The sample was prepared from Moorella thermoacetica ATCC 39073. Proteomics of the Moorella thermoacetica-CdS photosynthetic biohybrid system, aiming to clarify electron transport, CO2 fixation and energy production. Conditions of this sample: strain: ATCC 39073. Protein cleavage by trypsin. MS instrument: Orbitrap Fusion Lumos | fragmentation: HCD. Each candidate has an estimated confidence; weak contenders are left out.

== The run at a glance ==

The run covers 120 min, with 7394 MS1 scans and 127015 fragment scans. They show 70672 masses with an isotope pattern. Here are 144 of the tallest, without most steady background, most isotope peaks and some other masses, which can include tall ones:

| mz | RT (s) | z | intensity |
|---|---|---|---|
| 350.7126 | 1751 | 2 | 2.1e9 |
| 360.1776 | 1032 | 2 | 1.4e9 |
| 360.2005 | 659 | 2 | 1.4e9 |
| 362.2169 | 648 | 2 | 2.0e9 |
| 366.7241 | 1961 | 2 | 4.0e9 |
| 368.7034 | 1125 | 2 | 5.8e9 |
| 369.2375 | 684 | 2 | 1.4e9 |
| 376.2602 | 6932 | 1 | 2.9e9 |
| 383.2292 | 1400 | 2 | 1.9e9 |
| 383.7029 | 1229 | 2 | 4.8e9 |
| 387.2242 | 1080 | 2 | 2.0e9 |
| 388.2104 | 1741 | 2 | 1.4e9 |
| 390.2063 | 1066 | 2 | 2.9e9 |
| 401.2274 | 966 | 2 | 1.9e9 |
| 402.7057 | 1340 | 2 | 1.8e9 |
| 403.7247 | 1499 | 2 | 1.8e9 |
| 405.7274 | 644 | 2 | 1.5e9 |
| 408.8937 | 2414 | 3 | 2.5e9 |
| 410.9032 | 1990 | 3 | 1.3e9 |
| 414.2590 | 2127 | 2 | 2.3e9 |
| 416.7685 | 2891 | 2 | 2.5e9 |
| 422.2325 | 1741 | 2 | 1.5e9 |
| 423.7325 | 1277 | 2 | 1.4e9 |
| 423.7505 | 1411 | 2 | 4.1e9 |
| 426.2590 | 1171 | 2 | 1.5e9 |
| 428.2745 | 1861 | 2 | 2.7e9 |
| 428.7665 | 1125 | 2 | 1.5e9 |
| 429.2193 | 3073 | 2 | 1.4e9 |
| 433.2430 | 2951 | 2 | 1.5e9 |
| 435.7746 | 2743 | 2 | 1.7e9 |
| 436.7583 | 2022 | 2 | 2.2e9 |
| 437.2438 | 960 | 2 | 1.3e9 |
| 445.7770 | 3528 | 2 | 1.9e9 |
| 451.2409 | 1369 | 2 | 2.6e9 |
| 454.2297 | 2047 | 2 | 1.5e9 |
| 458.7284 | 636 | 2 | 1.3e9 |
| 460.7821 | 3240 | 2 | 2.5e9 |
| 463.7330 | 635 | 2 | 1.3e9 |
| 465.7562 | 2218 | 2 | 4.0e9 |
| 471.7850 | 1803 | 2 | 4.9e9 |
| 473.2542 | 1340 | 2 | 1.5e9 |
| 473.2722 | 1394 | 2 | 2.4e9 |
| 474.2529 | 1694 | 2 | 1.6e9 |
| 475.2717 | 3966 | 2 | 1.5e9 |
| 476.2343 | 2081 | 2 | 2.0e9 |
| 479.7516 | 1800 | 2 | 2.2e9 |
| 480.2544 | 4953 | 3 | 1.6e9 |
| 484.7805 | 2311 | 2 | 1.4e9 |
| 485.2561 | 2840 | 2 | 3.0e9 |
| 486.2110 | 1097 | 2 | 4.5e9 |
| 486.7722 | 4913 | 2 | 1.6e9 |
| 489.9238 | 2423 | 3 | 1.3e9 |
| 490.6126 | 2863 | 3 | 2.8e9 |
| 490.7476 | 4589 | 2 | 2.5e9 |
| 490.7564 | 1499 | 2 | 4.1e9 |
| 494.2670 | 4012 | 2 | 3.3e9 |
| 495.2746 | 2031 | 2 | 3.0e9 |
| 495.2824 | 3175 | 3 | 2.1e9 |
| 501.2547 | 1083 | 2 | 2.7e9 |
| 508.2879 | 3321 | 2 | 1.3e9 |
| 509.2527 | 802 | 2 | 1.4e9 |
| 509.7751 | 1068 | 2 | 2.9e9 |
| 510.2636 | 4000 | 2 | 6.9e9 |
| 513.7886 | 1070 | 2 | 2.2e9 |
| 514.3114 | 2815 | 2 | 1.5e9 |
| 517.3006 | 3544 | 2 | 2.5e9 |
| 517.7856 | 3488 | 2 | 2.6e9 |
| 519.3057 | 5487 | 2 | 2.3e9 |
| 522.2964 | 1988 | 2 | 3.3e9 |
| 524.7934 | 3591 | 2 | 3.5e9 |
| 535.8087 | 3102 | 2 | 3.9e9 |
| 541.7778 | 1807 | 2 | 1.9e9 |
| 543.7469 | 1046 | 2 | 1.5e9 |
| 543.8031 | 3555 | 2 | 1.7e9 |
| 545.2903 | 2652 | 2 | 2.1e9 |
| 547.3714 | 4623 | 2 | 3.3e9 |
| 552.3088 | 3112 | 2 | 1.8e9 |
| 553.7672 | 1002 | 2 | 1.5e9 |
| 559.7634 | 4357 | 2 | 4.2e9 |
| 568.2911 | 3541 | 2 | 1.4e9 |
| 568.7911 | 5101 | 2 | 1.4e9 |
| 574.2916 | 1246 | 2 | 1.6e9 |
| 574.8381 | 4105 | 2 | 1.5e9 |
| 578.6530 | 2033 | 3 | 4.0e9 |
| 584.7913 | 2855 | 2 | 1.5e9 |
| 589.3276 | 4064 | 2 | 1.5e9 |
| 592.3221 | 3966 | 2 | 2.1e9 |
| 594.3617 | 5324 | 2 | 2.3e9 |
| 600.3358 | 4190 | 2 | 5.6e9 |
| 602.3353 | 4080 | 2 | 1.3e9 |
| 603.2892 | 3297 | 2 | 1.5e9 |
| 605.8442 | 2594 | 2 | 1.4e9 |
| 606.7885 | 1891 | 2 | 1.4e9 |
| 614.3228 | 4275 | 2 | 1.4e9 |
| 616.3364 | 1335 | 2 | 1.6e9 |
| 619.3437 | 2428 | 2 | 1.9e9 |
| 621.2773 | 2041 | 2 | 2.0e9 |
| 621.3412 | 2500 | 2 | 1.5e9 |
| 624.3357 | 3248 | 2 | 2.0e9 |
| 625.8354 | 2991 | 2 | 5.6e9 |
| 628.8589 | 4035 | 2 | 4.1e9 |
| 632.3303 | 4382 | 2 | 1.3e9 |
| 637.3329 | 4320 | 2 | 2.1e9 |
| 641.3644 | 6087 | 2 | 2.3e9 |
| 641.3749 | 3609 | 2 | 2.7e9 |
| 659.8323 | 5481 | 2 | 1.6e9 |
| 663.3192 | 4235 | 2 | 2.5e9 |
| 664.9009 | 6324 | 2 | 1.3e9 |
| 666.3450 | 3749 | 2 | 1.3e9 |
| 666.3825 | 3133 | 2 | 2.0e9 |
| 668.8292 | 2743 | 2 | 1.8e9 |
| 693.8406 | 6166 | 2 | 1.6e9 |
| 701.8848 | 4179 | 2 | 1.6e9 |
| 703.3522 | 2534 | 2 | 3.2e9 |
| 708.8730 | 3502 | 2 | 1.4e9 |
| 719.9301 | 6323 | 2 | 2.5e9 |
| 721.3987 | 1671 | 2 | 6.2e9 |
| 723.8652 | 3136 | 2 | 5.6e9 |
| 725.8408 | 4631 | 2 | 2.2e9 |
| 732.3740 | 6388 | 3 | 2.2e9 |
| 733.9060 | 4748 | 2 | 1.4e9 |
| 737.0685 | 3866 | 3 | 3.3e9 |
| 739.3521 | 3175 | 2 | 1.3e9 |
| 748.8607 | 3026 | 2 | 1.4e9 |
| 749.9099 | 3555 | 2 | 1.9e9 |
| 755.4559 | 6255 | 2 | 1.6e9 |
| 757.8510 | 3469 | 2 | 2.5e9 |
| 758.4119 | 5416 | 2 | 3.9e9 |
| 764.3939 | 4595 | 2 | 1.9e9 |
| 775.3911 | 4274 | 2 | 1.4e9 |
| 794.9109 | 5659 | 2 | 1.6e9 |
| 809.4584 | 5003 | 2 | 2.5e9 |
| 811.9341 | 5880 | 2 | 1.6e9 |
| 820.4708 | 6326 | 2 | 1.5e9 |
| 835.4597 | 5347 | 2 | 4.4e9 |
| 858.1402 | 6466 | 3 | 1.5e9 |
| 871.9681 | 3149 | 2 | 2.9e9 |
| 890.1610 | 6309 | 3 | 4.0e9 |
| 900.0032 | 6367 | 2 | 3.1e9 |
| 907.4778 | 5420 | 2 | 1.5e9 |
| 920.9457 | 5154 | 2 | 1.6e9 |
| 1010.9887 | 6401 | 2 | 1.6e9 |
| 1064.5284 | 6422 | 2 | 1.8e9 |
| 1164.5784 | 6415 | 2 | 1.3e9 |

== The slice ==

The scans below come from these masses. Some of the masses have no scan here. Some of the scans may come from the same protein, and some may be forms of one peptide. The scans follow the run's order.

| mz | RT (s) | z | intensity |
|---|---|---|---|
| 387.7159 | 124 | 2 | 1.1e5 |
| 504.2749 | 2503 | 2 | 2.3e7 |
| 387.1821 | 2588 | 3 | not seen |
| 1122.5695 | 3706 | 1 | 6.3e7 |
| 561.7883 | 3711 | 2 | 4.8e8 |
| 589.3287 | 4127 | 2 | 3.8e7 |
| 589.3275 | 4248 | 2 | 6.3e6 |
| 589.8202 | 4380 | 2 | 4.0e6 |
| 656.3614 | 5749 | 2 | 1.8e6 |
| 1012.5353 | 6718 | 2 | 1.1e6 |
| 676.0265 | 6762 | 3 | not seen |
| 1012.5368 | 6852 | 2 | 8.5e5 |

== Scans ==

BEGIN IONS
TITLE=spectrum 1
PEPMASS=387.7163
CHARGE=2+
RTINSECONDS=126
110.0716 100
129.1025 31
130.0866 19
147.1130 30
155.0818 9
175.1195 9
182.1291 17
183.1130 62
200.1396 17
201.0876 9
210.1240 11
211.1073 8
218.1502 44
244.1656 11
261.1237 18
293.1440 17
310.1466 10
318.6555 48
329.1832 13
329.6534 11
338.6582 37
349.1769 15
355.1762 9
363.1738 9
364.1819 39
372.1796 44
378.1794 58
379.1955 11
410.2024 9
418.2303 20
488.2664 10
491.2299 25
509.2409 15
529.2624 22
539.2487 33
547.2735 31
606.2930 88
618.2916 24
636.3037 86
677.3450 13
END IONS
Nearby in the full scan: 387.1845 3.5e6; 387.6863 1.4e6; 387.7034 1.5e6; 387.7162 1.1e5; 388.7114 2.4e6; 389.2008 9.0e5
Fragment ions:
147.1130: y1
218.1502: y2
129.1025: y1-H2O
130.0866: y1-NH3
200.1396: y2-H2O
355.1762: b3-NH3
Ranked matches:
1. KWGQGAK, probability 25%

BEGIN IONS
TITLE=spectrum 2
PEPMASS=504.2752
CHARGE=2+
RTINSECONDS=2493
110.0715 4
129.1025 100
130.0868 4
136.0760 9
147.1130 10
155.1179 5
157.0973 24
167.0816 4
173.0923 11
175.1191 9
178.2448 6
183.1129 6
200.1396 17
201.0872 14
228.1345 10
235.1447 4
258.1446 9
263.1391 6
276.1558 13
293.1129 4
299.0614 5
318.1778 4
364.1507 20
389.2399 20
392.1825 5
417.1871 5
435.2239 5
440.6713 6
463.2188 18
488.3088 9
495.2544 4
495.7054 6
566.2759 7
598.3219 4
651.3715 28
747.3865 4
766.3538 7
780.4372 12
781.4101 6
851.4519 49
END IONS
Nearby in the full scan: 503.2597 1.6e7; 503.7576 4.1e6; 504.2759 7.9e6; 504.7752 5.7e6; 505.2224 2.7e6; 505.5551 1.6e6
Fragment ions:
147.1130: y1
276.1558: y2
389.2399: y3
488.3088: y4
651.3715: y5
851.4519: y7
157.0973: b2
228.1345: b3
130.0868: y1-NH3
258.1446: y2-H2O
129.1025: a2
200.1396: a3
173.0923: internal-AE-CO
201.0872: internal-AE
235.1447: internal-YV-CO
263.1391: internal-YV
293.1129: internal-EY
364.1507: internal-AEY
392.1825: internal-EYV
463.2188: internal-VAEY
136.0760: immonium Y
Ranked matches:
1. GVAEYVIEK, probability 99%

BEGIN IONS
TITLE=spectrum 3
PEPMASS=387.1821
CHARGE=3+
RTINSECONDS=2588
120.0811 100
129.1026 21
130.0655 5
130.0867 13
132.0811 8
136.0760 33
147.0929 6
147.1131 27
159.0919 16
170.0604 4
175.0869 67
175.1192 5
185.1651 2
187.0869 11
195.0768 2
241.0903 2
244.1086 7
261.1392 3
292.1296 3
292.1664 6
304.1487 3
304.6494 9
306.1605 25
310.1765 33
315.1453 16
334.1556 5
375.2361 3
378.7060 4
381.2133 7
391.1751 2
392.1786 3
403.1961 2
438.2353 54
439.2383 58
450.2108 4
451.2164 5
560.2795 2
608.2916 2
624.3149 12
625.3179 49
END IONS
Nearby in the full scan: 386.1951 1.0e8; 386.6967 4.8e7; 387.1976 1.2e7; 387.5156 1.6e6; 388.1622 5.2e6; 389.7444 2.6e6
Fragment ions: -
Ranked matches: unknown

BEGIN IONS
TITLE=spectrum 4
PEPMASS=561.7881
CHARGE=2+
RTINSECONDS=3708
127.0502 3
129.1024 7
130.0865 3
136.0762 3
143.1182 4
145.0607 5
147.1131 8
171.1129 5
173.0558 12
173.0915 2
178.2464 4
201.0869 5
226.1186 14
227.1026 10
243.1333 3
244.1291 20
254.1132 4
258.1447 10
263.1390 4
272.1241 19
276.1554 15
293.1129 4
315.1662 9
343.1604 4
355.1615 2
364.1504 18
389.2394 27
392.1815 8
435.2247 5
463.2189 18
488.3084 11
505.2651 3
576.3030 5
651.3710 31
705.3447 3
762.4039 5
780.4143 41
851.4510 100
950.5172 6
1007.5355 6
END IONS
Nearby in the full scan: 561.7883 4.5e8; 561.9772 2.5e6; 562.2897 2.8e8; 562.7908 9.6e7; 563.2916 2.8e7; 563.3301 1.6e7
Against scan 2, the neutral mass is about 115.03 Da heavier. Recurring here: scan 2's y1, y2, y3, y4, y5 and y7. Shifted by that mass: scan 2's b2 to 272.1241 (b3 here), b3 to 343.1604 (b4 here).
Fragment ions:
147.1131: y1
276.1554: y2
389.2394: y3
488.3084: y4
651.3710: y5
780.4143: y6
851.4510: y7
950.5172: y8
1007.5355: y9
173.0558: b2
272.1241: b3
343.1604: b4
129.1024: y1-H2O
130.0865: y1-NH3
258.1447: y2-H2O
762.4039: y6-H2O
254.1132: b3-H2O
145.0607: a2
244.1291: a3
315.1662: a4
143.1182: internal-VA-CO
171.1129: internal-VA
173.0915: internal-AE-CO
201.0869: internal-AE
243.1333: internal-IE
263.1390: internal-YV
293.1129: internal-EY
364.1504: internal-AEY
392.1815: internal-EYV
463.2189: internal-VAEY
505.2651: internal-EYVI
136.0762: immonium Y
Ranked matches:
1. N(+0.98)GVAEYVIEK, probability 99%

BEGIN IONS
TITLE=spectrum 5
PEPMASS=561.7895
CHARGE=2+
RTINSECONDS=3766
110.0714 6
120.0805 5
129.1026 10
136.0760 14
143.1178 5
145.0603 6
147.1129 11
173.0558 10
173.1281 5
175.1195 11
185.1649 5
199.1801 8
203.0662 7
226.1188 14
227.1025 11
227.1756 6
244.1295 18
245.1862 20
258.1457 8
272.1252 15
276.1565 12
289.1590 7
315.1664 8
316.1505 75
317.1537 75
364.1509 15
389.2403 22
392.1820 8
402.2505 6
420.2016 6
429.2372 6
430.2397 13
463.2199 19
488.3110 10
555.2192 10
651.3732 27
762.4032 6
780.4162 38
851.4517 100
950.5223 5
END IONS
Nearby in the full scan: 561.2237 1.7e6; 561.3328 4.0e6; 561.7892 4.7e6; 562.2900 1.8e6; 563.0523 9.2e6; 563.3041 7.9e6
Same precursor as scan 4. Recurring here: that scan's y1, y2, y3, y4, y5, y6, y7 and y8.
Fragment ions:
147.1129: y1
276.1565: y2
389.2403: y3
488.3110: y4
651.3732: y5
780.4162: y6
851.4517: y7
950.5223: y8
173.0558: b2
272.1252: b3
129.1026: y1-H2O
258.1457: y2-H2O
762.4032: y6-H2O
145.0603: a2
244.1295: a3
364.1509: internal-AEY
392.1820: internal-EYV
463.2199: internal-VAEY
136.0760: immonium Y
Ranked matches:
1. N(+0.98)GVAEYVIEK, probability 98%

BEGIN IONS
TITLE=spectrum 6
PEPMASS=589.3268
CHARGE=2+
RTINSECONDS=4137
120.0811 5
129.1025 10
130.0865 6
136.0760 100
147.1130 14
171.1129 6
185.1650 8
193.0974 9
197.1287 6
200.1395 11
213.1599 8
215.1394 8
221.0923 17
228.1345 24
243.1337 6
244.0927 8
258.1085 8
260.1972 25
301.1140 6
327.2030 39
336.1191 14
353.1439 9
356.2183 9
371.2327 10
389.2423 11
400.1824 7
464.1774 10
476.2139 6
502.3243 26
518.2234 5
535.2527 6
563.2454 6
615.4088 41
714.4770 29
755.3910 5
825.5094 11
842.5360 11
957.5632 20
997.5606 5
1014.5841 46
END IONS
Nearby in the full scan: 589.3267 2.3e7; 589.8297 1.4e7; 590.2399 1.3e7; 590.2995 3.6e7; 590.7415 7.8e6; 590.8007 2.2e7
Fragment ions:
147.1130: y1
260.1972: y2
389.2423: y3
502.3243: y4
615.4088: y5
714.4770: y6
842.5360: y7
957.5632: y8
1014.5841: y9
221.0923: b2
336.1191: b3
464.1774: b4
563.2454: b5
129.1025: y1-H2O
130.0865: y1-NH3
371.2327: y3-H2O
825.5094: y7-NH3
997.5606: y9-NH3
193.0974: a2
535.2527: a5
185.1650: internal-VI-CO
200.1395: internal-QV-CO
213.1599: internal-VI
215.1394: internal-LE-CO
228.1345: internal-QV
243.1337: internal-LE
244.0927: internal-DQ
301.1140: internal-GDQ
356.2183: internal-ILE
400.1824: internal-GDQV
136.0760: immonium Y
Ranked matches:
1. YGDQVILELK, probability 99%

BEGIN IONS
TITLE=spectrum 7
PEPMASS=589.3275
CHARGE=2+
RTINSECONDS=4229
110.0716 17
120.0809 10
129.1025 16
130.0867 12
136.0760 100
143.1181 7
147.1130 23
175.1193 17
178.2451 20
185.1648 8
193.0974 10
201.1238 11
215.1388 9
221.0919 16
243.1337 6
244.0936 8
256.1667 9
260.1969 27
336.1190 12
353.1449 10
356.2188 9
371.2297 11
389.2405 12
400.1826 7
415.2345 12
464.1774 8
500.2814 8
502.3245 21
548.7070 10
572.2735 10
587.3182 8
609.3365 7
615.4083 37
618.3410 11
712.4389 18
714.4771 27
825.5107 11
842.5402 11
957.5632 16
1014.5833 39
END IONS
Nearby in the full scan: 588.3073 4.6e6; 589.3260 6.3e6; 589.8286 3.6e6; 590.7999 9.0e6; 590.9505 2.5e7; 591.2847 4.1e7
Same precursor as scan 6, but 2 min later. Recurring here: scan 6's y2, y3, y4, y5, y6, y7, y8 and y9.
Fragment ions:
147.1130: y1
260.1969: y2
389.2405: y3
502.3245: y4
615.4083: y5
714.4771: y6
842.5402: y7
957.5632: y8
1014.5833: y9
221.0919: b2
336.1190: b3
464.1774: b4
129.1025: y1-H2O
130.0867: y1-NH3
371.2297: y3-H2O
825.5107: y7-NH3
193.0974: a2
215.1388: internal-LE-CO
243.1337: internal-LE
244.0936: internal-DQ
356.2188: internal-ILE
400.1826: internal-GDQV
136.0760: immonium Y
Ranked matches:
1. YGDQVILELK, probability 99%

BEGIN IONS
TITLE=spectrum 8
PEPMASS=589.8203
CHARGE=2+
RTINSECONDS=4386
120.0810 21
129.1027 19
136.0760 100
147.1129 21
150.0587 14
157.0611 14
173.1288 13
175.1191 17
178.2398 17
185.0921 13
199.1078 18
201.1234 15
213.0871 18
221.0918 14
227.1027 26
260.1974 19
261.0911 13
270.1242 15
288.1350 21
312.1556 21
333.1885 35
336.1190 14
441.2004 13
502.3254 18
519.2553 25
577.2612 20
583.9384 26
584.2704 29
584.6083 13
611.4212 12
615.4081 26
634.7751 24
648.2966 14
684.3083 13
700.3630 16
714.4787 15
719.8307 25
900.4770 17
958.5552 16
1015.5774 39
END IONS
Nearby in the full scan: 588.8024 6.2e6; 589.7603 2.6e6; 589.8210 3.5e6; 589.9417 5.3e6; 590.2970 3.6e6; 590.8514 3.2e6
Relative to scan 7, this peptide measures about 0.99 Da heavier. Shared peaks include scan 7's b2, b3, y1, y2, y4, y5 and y6. Shifted by that mass: scan 7's y8 to 958.5552, y9 to 1015.5774.
Fragment ions:
147.1129: y1
260.1974: y2
502.3254: y4
615.4081: y5
714.4787: y6
958.5552: y8
1015.5774: y9
221.0918: b2
336.1190: b3
129.1027: y1-H2O
136.0760: immonium Y
Ranked matches:
1. YGDQ(+0.98)VILELK, probability 99%

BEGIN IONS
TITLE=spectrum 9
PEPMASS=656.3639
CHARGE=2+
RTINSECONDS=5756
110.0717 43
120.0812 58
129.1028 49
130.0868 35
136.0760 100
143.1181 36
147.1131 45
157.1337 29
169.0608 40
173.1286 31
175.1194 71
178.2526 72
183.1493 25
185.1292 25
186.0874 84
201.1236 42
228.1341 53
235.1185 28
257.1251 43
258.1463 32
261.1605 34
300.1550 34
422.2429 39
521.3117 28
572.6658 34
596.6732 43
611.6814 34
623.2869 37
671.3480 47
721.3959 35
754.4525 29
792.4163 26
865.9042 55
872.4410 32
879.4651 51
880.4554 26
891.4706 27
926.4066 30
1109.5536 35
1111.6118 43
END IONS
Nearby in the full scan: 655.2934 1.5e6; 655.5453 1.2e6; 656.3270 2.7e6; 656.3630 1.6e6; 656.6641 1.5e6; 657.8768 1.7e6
Fragment ions:
147.1131: y1
754.4525: y6
1111.6118: y9
201.1236: b2
129.1028: y1-H2O
130.0868: y1-NH3
173.1286: a2
120.0812: immonium F
136.0760: immonium Y
Ranked matches:
1. VTDLEYAIFLK, probability 55%

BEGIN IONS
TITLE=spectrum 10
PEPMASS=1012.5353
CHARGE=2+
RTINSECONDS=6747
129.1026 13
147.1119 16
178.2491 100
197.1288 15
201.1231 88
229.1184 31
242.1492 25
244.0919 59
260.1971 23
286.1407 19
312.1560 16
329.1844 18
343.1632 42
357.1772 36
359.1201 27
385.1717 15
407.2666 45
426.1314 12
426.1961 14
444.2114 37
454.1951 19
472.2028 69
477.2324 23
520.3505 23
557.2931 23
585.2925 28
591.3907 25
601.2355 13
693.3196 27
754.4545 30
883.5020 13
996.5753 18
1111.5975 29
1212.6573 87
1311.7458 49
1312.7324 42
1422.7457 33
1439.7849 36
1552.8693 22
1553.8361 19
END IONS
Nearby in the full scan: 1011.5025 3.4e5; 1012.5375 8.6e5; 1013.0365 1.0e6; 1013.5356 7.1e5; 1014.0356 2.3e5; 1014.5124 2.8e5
Fragment ions:
147.1119: y1
260.1971: y2
407.2666: y3
520.3505: y4
591.3907: y5
754.4545: y6
883.5020: y7
996.5753: y8
1111.5975: y9
1212.6573: y10
1439.7849: y12
1552.8693: y13
229.1184: b2
286.1407: b3
343.1632: b4
472.2028: b5
585.2925: b6
129.1026: y1-H2O
1422.7457: y12-NH3
454.1951: b5-H2O
201.1231: a2
444.2114: a5
557.2931: a6
242.1492: internal-IQ
244.0919: internal-GGE
329.1844: internal-QVT
357.1772: internal-IGGE
477.2324: internal-LEYA
Ranked matches:
1. DIGGEIQVTDLEYAIFLK, probability 99%

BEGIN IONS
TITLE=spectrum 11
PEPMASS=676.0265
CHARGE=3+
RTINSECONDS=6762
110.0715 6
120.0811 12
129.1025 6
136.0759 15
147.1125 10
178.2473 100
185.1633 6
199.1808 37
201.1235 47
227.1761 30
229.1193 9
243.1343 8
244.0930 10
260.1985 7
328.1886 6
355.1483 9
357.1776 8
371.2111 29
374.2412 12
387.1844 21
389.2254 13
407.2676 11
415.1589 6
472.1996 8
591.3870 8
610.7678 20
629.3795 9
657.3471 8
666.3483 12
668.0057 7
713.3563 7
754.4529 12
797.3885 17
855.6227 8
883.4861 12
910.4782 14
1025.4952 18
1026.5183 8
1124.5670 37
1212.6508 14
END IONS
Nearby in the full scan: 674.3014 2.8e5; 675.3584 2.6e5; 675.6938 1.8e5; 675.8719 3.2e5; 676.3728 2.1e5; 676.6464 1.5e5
Fragment ions:
147.1125: y1
260.1985: y2
407.2676: y3
591.3870: y5
754.4529: y6
883.4861: y7
1212.6508: y10
229.1193: b2
472.1996: b5
713.3563: b7
129.1025: y1-H2O
1124.5670: b11-NH3
201.1235: a2
244.0930: internal-GGE
357.1776: internal-IGGE
120.0811: immonium F
136.0759: immonium Y
Ranked matches:
1. DIGGEIQVTDLEYAIFLK at M+2, probability 99%

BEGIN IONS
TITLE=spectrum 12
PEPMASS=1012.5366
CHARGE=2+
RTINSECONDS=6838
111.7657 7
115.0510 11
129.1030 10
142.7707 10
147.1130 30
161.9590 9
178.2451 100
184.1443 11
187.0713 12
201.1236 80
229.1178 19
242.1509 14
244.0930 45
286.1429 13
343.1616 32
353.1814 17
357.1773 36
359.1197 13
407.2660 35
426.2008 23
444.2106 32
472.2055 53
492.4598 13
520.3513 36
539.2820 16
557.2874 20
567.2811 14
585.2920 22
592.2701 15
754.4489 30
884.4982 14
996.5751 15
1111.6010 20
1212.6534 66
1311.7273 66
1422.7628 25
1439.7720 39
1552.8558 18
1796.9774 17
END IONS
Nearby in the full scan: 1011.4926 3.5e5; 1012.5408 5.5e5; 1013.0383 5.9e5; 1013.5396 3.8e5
Same precursor as scan 10, but 2 min later. Shared peaks include scan 10's y3, y4, y6, y8, y9, y10, y12 and y13.
Fragment ions:
147.1130: y1
407.2660: y3
520.3513: y4
754.4489: y6
996.5751: y8
1111.6010: y9
1212.6534: y10
1311.7273: y11
1439.7720: y12
1552.8558: y13
229.1178: b2
286.1429: b3
343.1616: b4
472.2055: b5
585.2920: b6
129.1030: y1-H2O
1422.7628: y12-NH3
567.2811: b6-H2O
201.1236: a2
444.2106: a5
115.0510: internal-GG
187.0713: internal-GE
242.1509: internal-IQ
244.0930: internal-GGE
357.1773: internal-IGGE
Ranked matches:
1. DIGGEIQVTDLEYAIFLK, probability 99%

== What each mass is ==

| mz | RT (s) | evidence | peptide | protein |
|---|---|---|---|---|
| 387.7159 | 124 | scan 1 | KWGQGAK (only a guess) | Glutamate synthase (NADPH) GltB2 subunit (Q2RJ96), if the peptide is right |
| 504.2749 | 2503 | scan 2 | GVAEYVIEK | Glutamate synthase (NADPH) GltB2 subunit (Q2RJ96) |
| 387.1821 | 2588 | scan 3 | unlabelled | - |
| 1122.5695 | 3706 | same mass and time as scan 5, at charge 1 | N(+0.98)GVAEYVIEK | Glutamate synthase (NADPH) GltB2 subunit (Q2RJ96) |
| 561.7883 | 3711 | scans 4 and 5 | N(+0.98)GVAEYVIEK | Glutamate synthase (NADPH) GltB2 subunit (Q2RJ96) |
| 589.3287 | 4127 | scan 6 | YGDQVILELK | Glutamate synthase (NADPH) GltB2 subunit (Q2RJ96) |
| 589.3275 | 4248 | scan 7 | YGDQVILELK | Glutamate synthase (NADPH) GltB2 subunit (Q2RJ96) |
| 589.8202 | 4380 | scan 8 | YGDQ(+0.98)VILELK | Glutamate synthase (NADPH) GltB2 subunit (Q2RJ96) |
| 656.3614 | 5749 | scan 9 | VTDLEYAIFLK (uncertain) | Glutamate synthase (NADPH) GltB2 subunit (Q2RJ96), if the peptide is right |
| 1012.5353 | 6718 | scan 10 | DIGGEIQVTDLEYAIFLK | Glutamate synthase (NADPH) GltB2 subunit (Q2RJ96) |
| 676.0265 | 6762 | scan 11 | DIGGEIQVTDLEYAIFLK at M+2 | Glutamate synthase (NADPH) GltB2 subunit (Q2RJ96) |
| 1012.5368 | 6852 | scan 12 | DIGGEIQVTDLEYAIFLK | Glutamate synthase (NADPH) GltB2 subunit (Q2RJ96) |

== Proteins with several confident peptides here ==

- Scans 2, 4, 5, 6, 7, 8, 10, 11 and 12: 4 peptides of Glutamate synthase (NADPH) GltB2 subunit (Moth_1179, Q2RJ96). These scans cover residues 203-222 and 229-246 of its 546 residues. Scans 1 and 9 may belong here too.